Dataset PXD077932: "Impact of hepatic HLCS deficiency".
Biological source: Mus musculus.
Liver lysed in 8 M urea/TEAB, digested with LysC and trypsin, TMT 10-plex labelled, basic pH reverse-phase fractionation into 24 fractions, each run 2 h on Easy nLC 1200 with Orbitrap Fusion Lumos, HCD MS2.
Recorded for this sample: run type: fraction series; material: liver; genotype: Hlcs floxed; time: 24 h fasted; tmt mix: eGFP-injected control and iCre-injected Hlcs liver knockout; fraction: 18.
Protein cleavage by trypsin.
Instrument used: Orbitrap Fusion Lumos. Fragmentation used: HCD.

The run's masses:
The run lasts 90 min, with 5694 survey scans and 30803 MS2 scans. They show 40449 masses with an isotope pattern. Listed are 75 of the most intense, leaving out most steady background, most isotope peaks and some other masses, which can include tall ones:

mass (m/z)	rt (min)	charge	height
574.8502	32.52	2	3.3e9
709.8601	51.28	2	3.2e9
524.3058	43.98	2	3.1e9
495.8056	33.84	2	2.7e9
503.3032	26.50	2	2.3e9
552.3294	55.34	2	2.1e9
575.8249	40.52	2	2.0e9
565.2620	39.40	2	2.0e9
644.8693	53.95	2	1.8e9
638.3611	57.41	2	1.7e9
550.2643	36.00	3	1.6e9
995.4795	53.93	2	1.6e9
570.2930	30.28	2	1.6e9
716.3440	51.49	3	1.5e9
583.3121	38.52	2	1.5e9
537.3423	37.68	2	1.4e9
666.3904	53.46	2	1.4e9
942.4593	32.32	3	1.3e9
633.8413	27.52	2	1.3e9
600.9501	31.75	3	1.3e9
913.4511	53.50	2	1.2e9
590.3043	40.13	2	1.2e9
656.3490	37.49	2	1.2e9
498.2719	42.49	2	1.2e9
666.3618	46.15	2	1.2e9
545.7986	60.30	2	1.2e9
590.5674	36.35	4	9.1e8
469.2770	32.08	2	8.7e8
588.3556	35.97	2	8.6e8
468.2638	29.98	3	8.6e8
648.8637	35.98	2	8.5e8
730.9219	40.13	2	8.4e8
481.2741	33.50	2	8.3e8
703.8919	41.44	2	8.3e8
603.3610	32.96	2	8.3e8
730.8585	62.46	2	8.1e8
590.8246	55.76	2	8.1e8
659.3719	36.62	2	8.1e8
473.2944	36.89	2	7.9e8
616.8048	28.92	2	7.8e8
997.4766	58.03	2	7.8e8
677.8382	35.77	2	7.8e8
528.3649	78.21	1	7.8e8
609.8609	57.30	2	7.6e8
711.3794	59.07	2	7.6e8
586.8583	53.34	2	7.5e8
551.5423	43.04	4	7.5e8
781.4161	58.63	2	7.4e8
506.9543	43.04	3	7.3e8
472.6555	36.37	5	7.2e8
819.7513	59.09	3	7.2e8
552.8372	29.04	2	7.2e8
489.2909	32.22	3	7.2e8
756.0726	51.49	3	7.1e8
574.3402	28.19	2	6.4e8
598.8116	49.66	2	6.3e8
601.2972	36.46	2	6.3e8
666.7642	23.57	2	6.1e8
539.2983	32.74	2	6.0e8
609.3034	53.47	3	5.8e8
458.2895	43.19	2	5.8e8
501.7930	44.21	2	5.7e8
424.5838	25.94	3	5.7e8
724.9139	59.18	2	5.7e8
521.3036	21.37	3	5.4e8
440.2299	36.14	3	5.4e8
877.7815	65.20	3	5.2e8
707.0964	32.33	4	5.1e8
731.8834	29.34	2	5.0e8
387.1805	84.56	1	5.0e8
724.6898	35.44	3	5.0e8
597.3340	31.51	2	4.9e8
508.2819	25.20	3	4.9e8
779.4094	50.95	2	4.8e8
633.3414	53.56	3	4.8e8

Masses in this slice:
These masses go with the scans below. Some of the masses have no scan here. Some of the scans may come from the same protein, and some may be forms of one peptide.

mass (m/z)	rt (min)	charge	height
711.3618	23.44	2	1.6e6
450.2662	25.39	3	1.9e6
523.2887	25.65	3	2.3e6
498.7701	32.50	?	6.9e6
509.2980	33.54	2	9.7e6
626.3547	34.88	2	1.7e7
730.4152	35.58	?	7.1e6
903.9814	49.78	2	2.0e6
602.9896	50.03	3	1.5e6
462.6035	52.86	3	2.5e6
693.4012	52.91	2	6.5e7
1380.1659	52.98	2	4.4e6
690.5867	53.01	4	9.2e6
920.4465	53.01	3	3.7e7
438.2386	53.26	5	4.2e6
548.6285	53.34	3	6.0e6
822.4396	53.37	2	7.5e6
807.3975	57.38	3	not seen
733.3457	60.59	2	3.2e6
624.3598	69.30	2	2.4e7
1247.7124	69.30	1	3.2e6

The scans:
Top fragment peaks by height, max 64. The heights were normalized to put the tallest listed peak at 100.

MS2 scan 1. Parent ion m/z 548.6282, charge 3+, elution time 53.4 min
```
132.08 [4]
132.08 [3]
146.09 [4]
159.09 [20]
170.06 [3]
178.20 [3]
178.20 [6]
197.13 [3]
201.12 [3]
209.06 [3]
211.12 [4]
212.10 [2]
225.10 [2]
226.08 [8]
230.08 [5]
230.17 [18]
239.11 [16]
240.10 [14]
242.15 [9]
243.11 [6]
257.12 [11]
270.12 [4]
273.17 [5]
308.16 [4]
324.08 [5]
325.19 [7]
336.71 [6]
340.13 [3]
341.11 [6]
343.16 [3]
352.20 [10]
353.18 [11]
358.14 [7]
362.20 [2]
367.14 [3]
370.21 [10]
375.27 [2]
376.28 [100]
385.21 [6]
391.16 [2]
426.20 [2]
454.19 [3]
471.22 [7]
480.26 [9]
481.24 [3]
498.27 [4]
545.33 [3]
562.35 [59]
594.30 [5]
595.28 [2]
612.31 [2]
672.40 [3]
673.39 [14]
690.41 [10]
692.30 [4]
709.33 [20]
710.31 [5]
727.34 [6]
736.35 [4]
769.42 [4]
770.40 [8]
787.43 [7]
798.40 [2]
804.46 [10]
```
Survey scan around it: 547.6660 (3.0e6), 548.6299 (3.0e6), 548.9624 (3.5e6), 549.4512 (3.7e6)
Candidate: QQIQNDLNQWK(tmt) (confident, 99%)
Labelled peaks: 376.28 -> y1, 562.35 -> y2, 690.41 -> y3, 804.46 -> y4, 257.12 -> b2, 370.21 -> b3, 498.27 -> b4, 612.31 -> b5, 727.34 -> b6, 545.33 -> y2-17, 273.17 -> y2-17^2+, 672.40 -> y3-18, 673.39 -> y3-17, 787.43 -> y4-17, 239.11 -> b2-18, 240.10 -> b2-17, 352.20 -> b3-18, 353.18 -> b3-17, 480.26 -> b4-18, 481.24 -> b4-17, 594.30 -> b5-18, 595.28 -> b5-17, 709.33 -> b6-18, 710.31 -> b6-17, 230.08 -> internal ND, 242.15 -> internal QI, 243.11 -> internal QN, 343.16 -> internal NDL, 358.14 -> internal QND, 471.22 -> internal IQND, 159.09 -> W immonium, 230.17 -> intact tag

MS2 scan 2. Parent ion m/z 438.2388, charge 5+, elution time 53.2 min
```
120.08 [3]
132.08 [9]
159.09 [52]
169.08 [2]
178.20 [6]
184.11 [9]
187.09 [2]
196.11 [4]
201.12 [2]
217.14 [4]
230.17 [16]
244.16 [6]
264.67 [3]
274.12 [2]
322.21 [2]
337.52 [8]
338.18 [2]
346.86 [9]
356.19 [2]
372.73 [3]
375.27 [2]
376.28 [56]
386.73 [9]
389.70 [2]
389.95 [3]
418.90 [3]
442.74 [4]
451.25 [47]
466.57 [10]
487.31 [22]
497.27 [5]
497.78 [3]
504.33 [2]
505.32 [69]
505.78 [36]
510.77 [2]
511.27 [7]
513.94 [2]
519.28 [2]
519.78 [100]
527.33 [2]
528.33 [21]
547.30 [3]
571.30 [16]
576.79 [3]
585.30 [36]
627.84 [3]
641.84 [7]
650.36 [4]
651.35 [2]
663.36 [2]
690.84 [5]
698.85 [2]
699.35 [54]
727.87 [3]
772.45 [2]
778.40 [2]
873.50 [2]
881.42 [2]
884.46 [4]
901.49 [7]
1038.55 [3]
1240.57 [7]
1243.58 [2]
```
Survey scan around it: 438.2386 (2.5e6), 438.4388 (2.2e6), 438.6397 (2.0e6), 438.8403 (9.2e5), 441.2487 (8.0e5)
Candidate: RK(tmt)EEEHMIDWVEK(tmt) (confident, 99%)
Labelled peaks: 376.28 -> y1, 505.32 -> y2, 322.21 -> b3^2+, 772.45 -> b4, 386.73 -> b4^2+, 901.49 -> b5, 451.25 -> b5^2+, 1038.55 -> b6, 519.78 -> b6^2+, 346.86 -> b6^3+, 585.30 -> b7^2+, 641.84 -> b8^2+, 699.35 -> b9^2+, 466.57 -> b9^3+, 487.31 -> y2-18, 244.16 -> y2-18^2+, 884.46 -> b5-17, 442.74 -> b5-17^2+, 510.77 -> b6-18^2+, 511.27 -> b6-17^2+, 576.79 -> b7-17^2+, 690.84 -> b9-17^2+, 873.50 -> a5, 159.09 -> W immonium, 230.17 -> intact tag

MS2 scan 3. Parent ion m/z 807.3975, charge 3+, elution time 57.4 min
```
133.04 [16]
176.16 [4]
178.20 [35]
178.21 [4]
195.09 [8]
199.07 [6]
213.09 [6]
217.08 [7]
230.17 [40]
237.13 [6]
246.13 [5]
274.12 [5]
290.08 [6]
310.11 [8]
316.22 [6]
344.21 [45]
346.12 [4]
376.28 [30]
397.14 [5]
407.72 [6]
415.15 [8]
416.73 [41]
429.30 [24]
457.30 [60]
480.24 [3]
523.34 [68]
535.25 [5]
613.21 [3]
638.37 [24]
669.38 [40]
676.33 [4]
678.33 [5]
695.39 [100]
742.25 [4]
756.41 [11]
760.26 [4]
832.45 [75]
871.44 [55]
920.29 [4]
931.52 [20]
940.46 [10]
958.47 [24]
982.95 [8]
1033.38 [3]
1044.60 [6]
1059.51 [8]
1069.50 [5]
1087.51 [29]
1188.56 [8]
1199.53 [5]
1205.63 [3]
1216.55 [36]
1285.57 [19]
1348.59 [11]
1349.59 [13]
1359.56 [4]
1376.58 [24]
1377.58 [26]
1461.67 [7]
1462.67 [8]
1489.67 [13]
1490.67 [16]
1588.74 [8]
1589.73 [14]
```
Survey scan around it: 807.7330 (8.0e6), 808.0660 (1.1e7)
Candidate: (tmt)-NLPDSDSEEC(cam)LVHGDFK(tmt) (confident, 99%)
Labelled peaks: 376.28 -> y1, 523.34 -> y2, 638.37 -> y3, 695.39 -> y4, 832.45 -> y5, 416.73 -> y5^2+, 931.52 -> y6, 1044.60 -> y7, 344.21 -> b1, 457.30 -> b2, 669.38 -> b4, 756.41 -> b5, 871.44 -> b6, 958.47 -> b7, 1087.51 -> b8, 1216.55 -> b9, 1376.58 -> b10, 1489.67 -> b11, 1588.74 -> b12, 407.72 -> y5-18^2+, 940.46 -> b7-18, 1069.50 -> b8-18, 1199.53 -> b9-17, 1359.56 -> b10-17, 316.22 -> a1, 429.30 -> a2, 1059.51 -> a8, 1188.56 -> a9, 1348.59 -> a10, 1461.67 -> a11, 195.09 -> internal HG, 199.07 -> internal SE-18, 213.09 -> internal PD, 217.08 -> internal SE, 237.13 -> internal VH, 246.13 -> internal C(cam)L-28, 274.12 -> internal C(cam)L, 290.08 -> internal EC(cam), 310.11 -> internal HGD, 346.12 -> internal SEE, 415.15 -> internal PDSD, 133.04 -> C(cam) immonium, 230.17 -> intact tag, 1349.59 -> a10 isotope, 1377.58 -> b10 isotope, 1462.67 -> a11 isotope, 1490.67 -> b11 isotope, 1589.73 -> b12 isotope

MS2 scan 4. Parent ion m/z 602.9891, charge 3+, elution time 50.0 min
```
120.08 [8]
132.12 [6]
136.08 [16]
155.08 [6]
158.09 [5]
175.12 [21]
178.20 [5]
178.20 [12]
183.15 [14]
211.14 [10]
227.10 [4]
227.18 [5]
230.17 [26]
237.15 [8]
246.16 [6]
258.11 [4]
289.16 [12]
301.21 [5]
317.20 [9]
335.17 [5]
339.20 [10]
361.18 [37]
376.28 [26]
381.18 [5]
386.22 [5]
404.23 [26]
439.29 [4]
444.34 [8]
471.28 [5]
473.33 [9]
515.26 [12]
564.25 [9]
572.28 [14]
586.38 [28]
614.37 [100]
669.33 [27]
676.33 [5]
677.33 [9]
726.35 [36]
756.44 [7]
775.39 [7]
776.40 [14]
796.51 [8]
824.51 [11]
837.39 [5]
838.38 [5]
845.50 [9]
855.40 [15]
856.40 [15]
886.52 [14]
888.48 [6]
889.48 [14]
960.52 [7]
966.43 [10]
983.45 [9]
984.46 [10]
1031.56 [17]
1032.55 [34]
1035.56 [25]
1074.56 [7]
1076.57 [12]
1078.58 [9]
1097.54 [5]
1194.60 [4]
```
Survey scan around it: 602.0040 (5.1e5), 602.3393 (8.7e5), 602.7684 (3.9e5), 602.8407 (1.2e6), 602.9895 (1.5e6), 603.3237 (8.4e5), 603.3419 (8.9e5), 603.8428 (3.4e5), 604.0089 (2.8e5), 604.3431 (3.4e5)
Candidate: (tmt)-SSPLPLQEGPGPEGGR (confident, 99%)
Labelled peaks: 175.12 -> y1, 289.16 -> y3, 515.26 -> y5, 572.28 -> y6, 669.33 -> y7, 335.17 -> y7^2+, 726.35 -> y8, 855.40 -> y9, 983.45 -> y10, 317.20 -> b1, 404.23 -> b2, 614.37 -> b4, 824.51 -> b6, 158.09 -> y1-17, 837.39 -> y9-18, 966.43 -> y10-17, 386.22 -> b2-18, 586.38 -> a4, 796.51 -> a6, 339.20 -> internal PLQ, 381.18 -> internal PGPE, 230.17 -> intact tag, 838.38 -> y9-18 isotope, 856.40 -> y9 isotope, 984.46 -> y10 isotope

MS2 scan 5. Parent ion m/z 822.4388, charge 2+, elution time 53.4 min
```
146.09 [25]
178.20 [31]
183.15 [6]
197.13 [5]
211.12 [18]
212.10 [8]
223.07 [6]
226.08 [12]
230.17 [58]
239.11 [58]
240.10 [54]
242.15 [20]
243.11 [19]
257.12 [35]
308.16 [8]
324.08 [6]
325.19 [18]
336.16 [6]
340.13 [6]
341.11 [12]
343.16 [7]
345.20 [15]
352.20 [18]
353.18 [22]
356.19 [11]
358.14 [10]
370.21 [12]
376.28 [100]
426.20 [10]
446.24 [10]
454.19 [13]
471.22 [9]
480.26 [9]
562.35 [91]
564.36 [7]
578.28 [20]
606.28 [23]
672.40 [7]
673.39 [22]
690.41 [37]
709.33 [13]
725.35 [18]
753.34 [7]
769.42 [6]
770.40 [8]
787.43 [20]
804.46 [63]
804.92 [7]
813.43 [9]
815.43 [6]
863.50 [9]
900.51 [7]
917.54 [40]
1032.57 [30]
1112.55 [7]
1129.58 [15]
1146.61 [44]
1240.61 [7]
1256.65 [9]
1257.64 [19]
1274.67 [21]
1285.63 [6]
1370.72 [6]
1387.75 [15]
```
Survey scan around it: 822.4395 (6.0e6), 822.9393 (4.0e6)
The same neutral mass as scan 1, in a different charge state and at about the same time. Recurring here: scan 1's b2, b3, y1, y2, y3 and y4.
Candidate: QQIQNDLNQWK(tmt) (confident, 99%)
Labelled peaks: 376.28 -> y1, 562.35 -> y2, 690.41 -> y3, 804.46 -> y4, 917.54 -> y5, 1032.57 -> y6, 1146.61 -> y7, 1274.67 -> y8, 1387.75 -> y9, 257.12 -> b2, 370.21 -> b3, 672.40 -> y3-18, 673.39 -> y3-17, 787.43 -> y4-17, 900.51 -> y5-17, 1129.58 -> y7-17, 1256.65 -> y8-18, 1257.64 -> y8-17, 1370.72 -> y9-17, 239.11 -> b2-18, 240.10 -> b2-17, 352.20 -> b3-18, 353.18 -> b3-17, 480.26 -> b4-18, 709.33 -> b6-18, 813.43 -> precursor-18^2+, 242.15 -> internal QI, 243.11 -> internal QN, 343.16 -> internal NDL, 356.19 -> internal IQN, 358.14 -> internal QND, 471.22 -> internal IQND, 230.17 -> intact tag

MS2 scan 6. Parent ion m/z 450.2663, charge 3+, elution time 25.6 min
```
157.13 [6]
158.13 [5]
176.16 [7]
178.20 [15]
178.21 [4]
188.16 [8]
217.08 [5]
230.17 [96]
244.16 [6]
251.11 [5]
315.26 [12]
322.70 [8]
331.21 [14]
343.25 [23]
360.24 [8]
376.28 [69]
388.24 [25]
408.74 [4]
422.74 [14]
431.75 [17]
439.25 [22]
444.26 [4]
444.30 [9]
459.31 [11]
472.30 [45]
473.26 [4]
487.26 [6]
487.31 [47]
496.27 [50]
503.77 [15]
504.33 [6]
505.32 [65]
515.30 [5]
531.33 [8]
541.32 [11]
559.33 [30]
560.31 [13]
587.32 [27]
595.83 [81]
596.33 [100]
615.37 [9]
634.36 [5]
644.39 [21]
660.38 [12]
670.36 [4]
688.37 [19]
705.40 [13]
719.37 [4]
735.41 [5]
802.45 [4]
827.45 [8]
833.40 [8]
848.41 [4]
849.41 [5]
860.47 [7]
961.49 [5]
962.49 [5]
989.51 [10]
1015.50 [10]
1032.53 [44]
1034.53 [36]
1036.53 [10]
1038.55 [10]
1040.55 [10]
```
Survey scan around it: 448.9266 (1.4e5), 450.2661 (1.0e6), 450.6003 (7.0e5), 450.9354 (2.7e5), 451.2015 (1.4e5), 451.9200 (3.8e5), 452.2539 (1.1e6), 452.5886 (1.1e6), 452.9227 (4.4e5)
Candidate: (tmt)-IESEREK(tmt) (fairly confident, 95%)
Labelled peaks: 376.28 -> y1, 505.32 -> y2, 331.21 -> y3^2+, 439.25 -> y5^2+, 503.77 -> y6^2+, 343.25 -> b1, 472.30 -> b2, 559.33 -> b3, 688.37 -> b4, 422.74 -> b5^2+, 487.26 -> b6^2+, 487.31 -> y2-18, 244.16 -> y2-18^2+, 644.39 -> y3-17, 322.70 -> y3-17^2+, 860.47 -> y5-17, 989.51 -> y6-17, 541.32 -> b3-18, 670.36 -> b4-18, 827.45 -> b5-17, 315.26 -> a1, 444.30 -> a2, 531.33 -> a3, 660.38 -> a4, 444.26 -> precursor-18^3+, 217.08 -> internal ES, 230.17 -> intact tag

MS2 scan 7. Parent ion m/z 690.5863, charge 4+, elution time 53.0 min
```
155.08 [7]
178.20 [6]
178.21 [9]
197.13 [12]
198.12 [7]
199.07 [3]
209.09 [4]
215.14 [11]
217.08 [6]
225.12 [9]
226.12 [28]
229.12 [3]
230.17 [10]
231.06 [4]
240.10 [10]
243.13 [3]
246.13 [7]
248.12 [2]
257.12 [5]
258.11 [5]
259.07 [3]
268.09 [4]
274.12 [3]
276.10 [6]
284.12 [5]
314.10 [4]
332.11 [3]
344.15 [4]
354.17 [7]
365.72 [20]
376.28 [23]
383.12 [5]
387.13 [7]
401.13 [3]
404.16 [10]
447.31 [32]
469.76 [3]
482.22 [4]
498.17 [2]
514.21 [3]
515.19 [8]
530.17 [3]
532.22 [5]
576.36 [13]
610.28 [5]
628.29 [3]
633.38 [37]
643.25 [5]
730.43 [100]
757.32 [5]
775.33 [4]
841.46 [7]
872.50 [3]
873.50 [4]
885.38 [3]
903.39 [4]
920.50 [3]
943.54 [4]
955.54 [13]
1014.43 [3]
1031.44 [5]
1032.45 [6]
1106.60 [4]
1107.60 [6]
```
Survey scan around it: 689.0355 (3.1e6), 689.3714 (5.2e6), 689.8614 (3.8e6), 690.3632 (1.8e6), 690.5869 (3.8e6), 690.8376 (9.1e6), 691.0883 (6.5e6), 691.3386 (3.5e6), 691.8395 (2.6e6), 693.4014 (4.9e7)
Candidate: ELEQQM(ox)QQILDDTSEPQPGEAK(tmt) (confident, 99%)
Labelled peaks: 376.28 -> y1, 447.31 -> y2, 576.36 -> y3, 633.38 -> y4, 730.43 -> y5, 365.72 -> y5^2+, 955.54 -> y7, 243.13 -> b2, 628.29 -> b5, 775.33 -> b6, 903.39 -> b7, 1031.44 -> b8, 841.46 -> y6-17, 469.76 -> y7-17^2+, 225.12 -> b2-18, 354.17 -> b3-18, 482.22 -> b4-18, 610.28 -> b5-18, 757.32 -> b6-18, 885.38 -> b7-18, 215.14 -> a2, 155.08 -> internal PG, 198.12 -> internal PQ-28, 199.07 -> internal DT-18, 217.08 -> internal DT, 226.12 -> internal PQ, 229.12 -> internal LD, 231.06 -> internal DD, 240.10 -> internal EQ-18, 257.12 -> internal QQ, 258.11 -> internal EQ, 276.10 -> internal QM(ox), 284.12 -> internal PGE, 314.10 -> internal DDT-18, 332.11 -> internal DDT, 344.15 -> internal LDD, 404.16 -> internal QQM(ox), 532.22 -> internal QQM(ox)Q, 230.17 -> intact tag, 1032.45 -> b8 isotope

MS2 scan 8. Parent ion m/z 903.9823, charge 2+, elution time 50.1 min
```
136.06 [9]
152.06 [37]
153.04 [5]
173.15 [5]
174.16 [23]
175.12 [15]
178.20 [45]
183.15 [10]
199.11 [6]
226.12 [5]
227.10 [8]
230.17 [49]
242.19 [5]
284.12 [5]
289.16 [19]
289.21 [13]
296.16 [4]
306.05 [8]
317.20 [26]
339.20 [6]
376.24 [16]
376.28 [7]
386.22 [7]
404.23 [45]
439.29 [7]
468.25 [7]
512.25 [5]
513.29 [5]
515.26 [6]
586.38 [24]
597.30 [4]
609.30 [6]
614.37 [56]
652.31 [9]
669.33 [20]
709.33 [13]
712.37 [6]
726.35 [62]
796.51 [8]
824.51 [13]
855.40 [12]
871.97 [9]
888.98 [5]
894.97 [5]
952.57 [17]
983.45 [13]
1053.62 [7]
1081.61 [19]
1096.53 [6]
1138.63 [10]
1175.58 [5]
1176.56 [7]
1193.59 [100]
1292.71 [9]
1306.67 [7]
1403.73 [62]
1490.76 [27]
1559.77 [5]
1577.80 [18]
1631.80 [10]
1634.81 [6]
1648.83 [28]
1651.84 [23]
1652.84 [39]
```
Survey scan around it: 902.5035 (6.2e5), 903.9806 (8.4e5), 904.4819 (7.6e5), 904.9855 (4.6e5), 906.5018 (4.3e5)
The same neutral mass as scan 4, in a different charge state and at about the same time. The peaks in common include scan 4's b6, y1, y3, y5, y7, y8, y9 and y10.
Candidate: (tmt)-SSPLPLQEGPGPEGGR (confident, 99%)
Labelled peaks: 175.12 -> y1, 289.16 -> y3, 515.26 -> y5, 669.33 -> y7, 726.35 -> y8, 855.40 -> y9, 983.45 -> y10, 1096.53 -> y11, 1193.59 -> y12, 597.30 -> y12^2+, 1306.67 -> y13, 1403.73 -> y14, 1490.76 -> y15, 317.20 -> b1, 404.23 -> b2, 614.37 -> b4, 824.51 -> b6, 952.57 -> b7, 1081.61 -> b8, 1138.63 -> b9, 1292.71 -> b11, 652.31 -> y7-17, 709.33 -> y8-17, 1175.58 -> y12-18, 1176.56 -> y12-17, 386.22 -> b2-18, 289.21 -> a1, 376.24 -> a2, 586.38 -> a4, 796.51 -> a6, 1053.62 -> a8, 894.97 -> precursor-18^2+, 199.11 -> internal PE-28, 227.10 -> internal PE, 284.12 -> internal EGP, 339.20 -> internal PLQ, 468.25 -> internal PLQE, 230.17 -> intact tag

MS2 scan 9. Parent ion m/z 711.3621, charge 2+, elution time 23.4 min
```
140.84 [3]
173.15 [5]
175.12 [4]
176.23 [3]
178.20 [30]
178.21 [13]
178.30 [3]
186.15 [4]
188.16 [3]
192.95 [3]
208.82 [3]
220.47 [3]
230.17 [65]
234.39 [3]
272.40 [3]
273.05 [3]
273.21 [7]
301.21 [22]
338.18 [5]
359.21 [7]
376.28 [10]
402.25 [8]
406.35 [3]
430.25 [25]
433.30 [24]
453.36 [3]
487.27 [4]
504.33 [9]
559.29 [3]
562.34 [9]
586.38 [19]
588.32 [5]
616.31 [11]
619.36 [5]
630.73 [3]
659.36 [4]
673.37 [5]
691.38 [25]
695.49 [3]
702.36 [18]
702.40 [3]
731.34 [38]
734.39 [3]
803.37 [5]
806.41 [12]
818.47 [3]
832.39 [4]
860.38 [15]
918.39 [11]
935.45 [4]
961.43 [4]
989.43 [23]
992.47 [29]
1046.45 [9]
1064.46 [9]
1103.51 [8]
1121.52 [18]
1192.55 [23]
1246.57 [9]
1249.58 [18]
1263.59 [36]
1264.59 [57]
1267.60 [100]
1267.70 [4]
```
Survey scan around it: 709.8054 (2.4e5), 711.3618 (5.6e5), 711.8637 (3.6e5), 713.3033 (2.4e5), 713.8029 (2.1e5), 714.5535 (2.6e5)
Candidate: (tmt)-AEGEDEEGK(tmt) (confident, 99%)
Labelled peaks: 376.28 -> y1, 433.30 -> y2, 562.34 -> y3, 691.38 -> y4, 806.41 -> y5, 935.45 -> y6, 992.47 -> y7, 1121.52 -> y8, 301.21 -> b1, 430.25 -> b2, 487.27 -> b3, 616.31 -> b4, 731.34 -> b5, 860.38 -> b6, 989.43 -> b7, 1046.45 -> b8, 673.37 -> y4-18, 1103.51 -> y8-18, 273.21 -> a1, 402.25 -> a2, 588.32 -> a4, 832.39 -> a6, 961.43 -> a7, 702.36 -> precursor-18^2+, 230.17 -> intact tag

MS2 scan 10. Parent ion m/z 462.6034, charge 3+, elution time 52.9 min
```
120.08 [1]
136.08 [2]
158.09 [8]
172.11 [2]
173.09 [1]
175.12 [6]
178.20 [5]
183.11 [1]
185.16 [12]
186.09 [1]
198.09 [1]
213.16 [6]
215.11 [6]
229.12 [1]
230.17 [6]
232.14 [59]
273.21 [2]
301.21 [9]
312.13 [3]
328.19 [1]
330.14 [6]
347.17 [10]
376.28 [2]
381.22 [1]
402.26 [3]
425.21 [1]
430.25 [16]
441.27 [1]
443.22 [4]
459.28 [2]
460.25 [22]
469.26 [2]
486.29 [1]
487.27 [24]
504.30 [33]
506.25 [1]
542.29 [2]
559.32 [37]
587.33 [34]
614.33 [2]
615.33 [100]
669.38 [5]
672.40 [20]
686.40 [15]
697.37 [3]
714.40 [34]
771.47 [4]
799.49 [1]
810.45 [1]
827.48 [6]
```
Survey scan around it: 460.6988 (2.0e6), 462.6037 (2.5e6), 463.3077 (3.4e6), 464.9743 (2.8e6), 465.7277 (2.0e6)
Candidate: (tmt)-AEGQVLVLDGR (confident, 99%)
Labelled peaks: 175.12 -> y1, 232.14 -> y2, 347.17 -> y3, 460.25 -> y4, 559.32 -> y5, 672.40 -> y6, 771.47 -> y7, 301.21 -> b1, 430.25 -> b2, 487.27 -> b3, 615.33 -> b4, 714.40 -> b5, 827.48 -> b6, 158.09 -> y1-17, 215.11 -> y2-17, 330.14 -> y3-17, 443.22 -> y4-17, 542.29 -> y5-17, 441.27 -> y8-18^2+, 469.26 -> b3-18, 697.37 -> b5-17, 810.45 -> b6-17, 273.21 -> a1, 402.26 -> a2, 459.28 -> a3, 587.33 -> a4, 686.40 -> a5, 799.49 -> a6, 185.16 -> internal VL-28, 186.09 -> internal GQ, 213.16 -> internal VL, 229.12 -> internal LD, 328.19 -> internal VLD, 230.17 -> intact tag

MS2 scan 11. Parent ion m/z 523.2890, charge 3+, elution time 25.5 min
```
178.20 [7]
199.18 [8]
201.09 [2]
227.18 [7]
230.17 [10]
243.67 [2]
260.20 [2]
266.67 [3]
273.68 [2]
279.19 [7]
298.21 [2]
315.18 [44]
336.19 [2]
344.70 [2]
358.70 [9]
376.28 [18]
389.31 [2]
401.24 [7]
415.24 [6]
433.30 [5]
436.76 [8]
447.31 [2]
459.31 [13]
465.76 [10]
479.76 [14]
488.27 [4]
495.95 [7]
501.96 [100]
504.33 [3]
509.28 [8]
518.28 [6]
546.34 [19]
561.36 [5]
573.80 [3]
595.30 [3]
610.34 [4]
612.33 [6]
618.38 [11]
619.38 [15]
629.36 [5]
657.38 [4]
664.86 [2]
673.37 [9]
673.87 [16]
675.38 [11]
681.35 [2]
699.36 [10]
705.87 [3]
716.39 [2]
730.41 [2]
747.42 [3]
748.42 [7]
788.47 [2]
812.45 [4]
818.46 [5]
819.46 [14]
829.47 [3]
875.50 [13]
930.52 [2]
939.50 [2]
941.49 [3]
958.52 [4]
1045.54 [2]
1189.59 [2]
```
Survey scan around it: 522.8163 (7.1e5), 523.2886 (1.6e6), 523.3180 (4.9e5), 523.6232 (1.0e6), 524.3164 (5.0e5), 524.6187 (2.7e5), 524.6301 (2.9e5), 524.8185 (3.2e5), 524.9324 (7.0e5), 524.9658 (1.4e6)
Candidate: (tmt)-RQDSLESM(ox)K(tmt) (confident, 99%)
Labelled peaks: 376.28 -> y1, 610.34 -> y3, 939.50 -> y6, 629.36 -> b3, 315.18 -> b3^2+, 716.39 -> b4, 358.70 -> b4^2+, 829.47 -> b5, 415.24 -> b5^2+, 958.52 -> b6, 479.76 -> b6^2+, 1045.54 -> b7, 459.31 -> y2-64, 546.34 -> y3-64, 788.47 -> y5-64, 875.50 -> y6-64, 612.33 -> b3-17, 699.36 -> b4-17, 812.45 -> b5-17, 941.49 -> b6-17, 930.52 -> a6, 501.96 -> precursor-64^3+, 230.17 -> intact tag

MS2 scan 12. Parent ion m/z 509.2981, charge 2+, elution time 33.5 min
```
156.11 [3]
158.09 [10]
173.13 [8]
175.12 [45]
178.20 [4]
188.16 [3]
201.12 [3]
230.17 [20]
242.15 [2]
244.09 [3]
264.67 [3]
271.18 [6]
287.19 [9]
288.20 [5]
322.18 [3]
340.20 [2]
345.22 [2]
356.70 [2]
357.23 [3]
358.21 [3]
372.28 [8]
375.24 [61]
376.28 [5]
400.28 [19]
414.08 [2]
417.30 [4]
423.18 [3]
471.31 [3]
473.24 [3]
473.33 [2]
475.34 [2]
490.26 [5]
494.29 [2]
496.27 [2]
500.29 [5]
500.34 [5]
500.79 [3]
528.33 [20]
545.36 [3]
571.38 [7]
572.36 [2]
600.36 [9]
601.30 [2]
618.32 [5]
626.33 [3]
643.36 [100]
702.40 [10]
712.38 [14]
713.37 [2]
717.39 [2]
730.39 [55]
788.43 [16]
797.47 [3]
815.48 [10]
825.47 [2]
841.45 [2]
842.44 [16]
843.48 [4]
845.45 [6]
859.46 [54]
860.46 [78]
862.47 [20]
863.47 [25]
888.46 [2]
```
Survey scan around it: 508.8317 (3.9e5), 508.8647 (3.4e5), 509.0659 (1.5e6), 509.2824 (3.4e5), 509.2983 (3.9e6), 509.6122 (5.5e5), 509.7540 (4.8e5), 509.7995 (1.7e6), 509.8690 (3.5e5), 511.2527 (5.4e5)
Candidate: (tmt)-GLQDSIR (confident, 99%)
Labelled peaks: 175.12 -> y1, 288.20 -> y2, 375.24 -> y3, 490.26 -> y4, 618.32 -> y5, 287.19 -> b1, 400.28 -> b2, 528.33 -> b3, 643.36 -> b4, 730.39 -> b5, 843.48 -> b6, 158.09 -> y1-17, 271.18 -> y2-17, 357.23 -> y3-18, 358.21 -> y3-17, 473.24 -> y4-17, 601.30 -> y5-17, 626.33 -> b4-17, 712.38 -> b5-18, 713.37 -> b5-17, 825.47 -> b6-18, 372.28 -> a2, 500.34 -> a3, 702.40 -> a5, 815.48 -> a6, 500.29 -> precursor-18^2+, 500.79 -> precursor-17^2+, 173.13 -> internal SI-28, 201.12 -> internal SI, 242.15 -> internal LQ, 244.09 -> internal QD, 230.17 -> intact tag

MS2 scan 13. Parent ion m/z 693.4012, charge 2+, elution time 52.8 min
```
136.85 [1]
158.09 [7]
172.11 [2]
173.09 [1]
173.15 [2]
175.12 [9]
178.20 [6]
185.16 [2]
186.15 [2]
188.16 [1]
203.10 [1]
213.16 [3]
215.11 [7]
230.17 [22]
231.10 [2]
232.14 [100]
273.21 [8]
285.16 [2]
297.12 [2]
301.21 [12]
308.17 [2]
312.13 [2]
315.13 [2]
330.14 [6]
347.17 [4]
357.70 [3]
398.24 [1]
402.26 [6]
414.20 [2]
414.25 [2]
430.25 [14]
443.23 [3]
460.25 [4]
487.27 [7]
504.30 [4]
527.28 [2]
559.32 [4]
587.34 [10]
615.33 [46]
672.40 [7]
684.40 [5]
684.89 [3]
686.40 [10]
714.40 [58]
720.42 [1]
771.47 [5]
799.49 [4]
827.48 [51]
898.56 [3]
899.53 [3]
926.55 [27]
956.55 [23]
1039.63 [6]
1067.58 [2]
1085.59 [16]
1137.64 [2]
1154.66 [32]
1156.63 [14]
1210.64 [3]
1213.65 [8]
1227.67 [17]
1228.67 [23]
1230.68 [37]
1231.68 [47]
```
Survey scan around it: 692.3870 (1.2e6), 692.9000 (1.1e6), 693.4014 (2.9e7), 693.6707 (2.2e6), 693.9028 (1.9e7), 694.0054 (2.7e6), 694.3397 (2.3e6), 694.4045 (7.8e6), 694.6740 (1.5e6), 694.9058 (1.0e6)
Same neutral mass as scan 10, at another charge and at about the same time. Recurring here: that scan's b6, y1, y2, y3, y4, y5, y6 and y7.
Candidate: (tmt)-AEGQVLVLDGR (confident, 99%)
Labelled peaks: 175.12 -> y1, 232.14 -> y2, 347.17 -> y3, 460.25 -> y4, 559.32 -> y5, 672.40 -> y6, 771.47 -> y7, 899.53 -> y8, 956.55 -> y9, 1085.59 -> y10, 301.21 -> b1, 430.25 -> b2, 487.27 -> b3, 615.33 -> b4, 714.40 -> b5, 827.48 -> b6, 926.55 -> b7, 1039.63 -> b8, 1154.66 -> b9, 158.09 -> y1-17, 215.11 -> y2-17, 330.14 -> y3-17, 443.23 -> y4-17, 1067.58 -> y10-18, 1137.64 -> b9-17, 273.21 -> a1, 402.26 -> a2, 587.34 -> a4, 686.40 -> a5, 799.49 -> a6, 898.56 -> a7, 684.40 -> precursor-18^2+, 684.89 -> precursor-17^2+, 185.16 -> internal VL-28, 213.16 -> internal VL, 285.16 -> internal GQV, 297.12 -> internal EGQ-18, 315.13 -> internal EGQ, 398.24 -> internal GQVL, 414.20 -> internal EGQV, 230.17 -> intact tag

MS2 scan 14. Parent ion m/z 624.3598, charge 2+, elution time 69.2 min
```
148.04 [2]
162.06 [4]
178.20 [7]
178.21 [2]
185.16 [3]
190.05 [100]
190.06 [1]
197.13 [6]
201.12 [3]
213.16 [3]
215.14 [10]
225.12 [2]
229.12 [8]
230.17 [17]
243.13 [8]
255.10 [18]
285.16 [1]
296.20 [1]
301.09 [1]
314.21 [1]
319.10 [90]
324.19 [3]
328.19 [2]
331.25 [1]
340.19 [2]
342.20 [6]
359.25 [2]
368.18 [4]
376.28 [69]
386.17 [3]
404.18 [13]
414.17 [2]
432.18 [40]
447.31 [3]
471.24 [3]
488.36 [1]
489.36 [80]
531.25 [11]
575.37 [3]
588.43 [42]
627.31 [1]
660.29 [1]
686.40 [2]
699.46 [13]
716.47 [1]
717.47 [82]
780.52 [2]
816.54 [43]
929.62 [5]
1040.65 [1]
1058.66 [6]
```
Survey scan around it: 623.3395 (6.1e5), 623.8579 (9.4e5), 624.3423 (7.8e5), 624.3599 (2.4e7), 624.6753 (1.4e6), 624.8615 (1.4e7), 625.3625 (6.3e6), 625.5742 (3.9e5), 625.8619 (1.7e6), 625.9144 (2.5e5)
Candidate: (ac)-M(ox)ELVEVLK(tmt) (confident, 99%)
Labelled peaks: 376.28 -> y1, 489.36 -> y2, 588.43 -> y3, 717.47 -> y4, 816.54 -> y5, 929.62 -> y6, 1058.66 -> y7, 190.05 -> b1, 319.10 -> b2, 432.18 -> b3, 531.25 -> b4, 660.29 -> b5, 359.25 -> y1-17, 699.46 -> y4-18, 1040.65 -> y7-18, 255.10 -> b2-64, 301.09 -> b2-18, 368.18 -> b3-64, 414.17 -> b3-18, 162.06 -> a1, 404.18 -> a3, 185.16 -> internal LV-28, 201.12 -> internal VE-28, 213.16 -> internal LV, 215.14 -> internal EL-28, 225.12 -> internal EL-18, 229.12 -> internal VE, 243.13 -> internal EL, 324.19 -> internal ELV-18, 328.19 -> internal VEV, 342.20 -> internal ELV, 471.24 -> internal ELVE, 230.17 -> intact tag

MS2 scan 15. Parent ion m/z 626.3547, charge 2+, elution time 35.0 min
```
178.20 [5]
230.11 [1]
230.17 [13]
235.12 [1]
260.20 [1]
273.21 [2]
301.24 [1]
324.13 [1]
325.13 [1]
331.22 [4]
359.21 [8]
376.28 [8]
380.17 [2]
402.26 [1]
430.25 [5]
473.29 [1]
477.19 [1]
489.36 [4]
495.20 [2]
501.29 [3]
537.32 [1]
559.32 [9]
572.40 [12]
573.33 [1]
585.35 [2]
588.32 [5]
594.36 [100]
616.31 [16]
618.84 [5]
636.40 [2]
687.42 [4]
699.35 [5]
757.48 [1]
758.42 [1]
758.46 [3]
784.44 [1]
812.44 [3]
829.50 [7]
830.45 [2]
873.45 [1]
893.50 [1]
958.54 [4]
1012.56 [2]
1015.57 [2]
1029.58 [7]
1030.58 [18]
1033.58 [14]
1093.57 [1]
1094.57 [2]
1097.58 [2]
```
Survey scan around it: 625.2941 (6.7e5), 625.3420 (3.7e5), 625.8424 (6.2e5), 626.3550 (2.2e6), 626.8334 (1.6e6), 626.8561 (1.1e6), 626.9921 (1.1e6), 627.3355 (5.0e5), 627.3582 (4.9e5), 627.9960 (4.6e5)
Candidate: (tmt)-EAADM(ox)LK(tmt) (confident, 99%)
Labelled peaks: 376.28 -> y1, 489.36 -> y2, 636.40 -> y3, 893.50 -> y6, 359.21 -> b1, 430.25 -> b2, 501.29 -> b3, 616.31 -> b4, 572.40 -> y3-64, 687.42 -> y4-64, 758.46 -> y5-64, 829.50 -> y6-64, 699.35 -> b5-64, 812.44 -> b6-64, 331.22 -> a1, 402.26 -> a2, 473.29 -> a3, 588.32 -> a4, 594.36 -> precursor-64^2+, 230.17 -> intact tag

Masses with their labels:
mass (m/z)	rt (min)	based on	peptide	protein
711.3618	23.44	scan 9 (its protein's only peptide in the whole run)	(tmt)-AEGEDEEGK(tmt)	Akap8l (rests on one peptide)
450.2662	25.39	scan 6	(tmt)-IESEREK(tmt)	Dsp (or a close relative)
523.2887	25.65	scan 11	(tmt)-RQDSLESM(ox)K(tmt)	Dsp
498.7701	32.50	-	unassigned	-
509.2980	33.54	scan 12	(tmt)-GLQDSIR	Dsp
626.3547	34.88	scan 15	(tmt)-EAADM(ox)LK(tmt)	Dnm1l
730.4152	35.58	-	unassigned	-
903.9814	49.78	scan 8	(tmt)-SSPLPLQEGPGPEGGR	Coro7
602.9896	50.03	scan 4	(tmt)-SSPLPLQEGPGPEGGR	Coro7
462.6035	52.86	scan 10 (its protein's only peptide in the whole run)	(tmt)-AEGQVLVLDGR	Rpl13a (rests on one peptide)
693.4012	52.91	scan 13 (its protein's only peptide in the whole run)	(tmt)-AEGQVLVLDGR	Rpl13a (rests on one peptide)
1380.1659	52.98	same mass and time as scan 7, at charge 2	ELEQQM(ox)QQILDDTSEPQPGEAK(tmt)	Cpt1a
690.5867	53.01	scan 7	ELEQQM(ox)QQILDDTSEPQPGEAK(tmt)	Cpt1a
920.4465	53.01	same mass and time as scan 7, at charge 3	ELEQQM(ox)QQILDDTSEPQPGEAK(tmt)	Cpt1a
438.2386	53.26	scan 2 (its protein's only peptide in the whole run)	RK(tmt)EEEHMIDWVEK(tmt)	Atp5pb (rests on one peptide)
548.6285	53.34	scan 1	QQIQNDLNQWK(tmt)	Dsp
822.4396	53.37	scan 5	QQIQNDLNQWK(tmt)	Dsp
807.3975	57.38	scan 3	(tmt)-NLPDSDSEEC(cam)LVHGDFK(tmt)	Acad11
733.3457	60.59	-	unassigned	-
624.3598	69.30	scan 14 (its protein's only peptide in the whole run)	(ac)-M(ox)ELVEVLK(tmt)	Ndufa12 (rests on one peptide)
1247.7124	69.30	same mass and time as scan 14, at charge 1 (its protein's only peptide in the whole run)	(ac)-M(ox)ELVEVLK(tmt)	Ndufa12 (rests on one peptide)

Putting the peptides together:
- Scans 1, 5, 6, 11 and 12: 4 peptides of Desmoplakin (Dsp, E9Q557). These scans cover residues 406-412, 920-928, 1870-1880 and 1893-1899 of its 2883 residues. 1 of the peptides could also come from a close relative.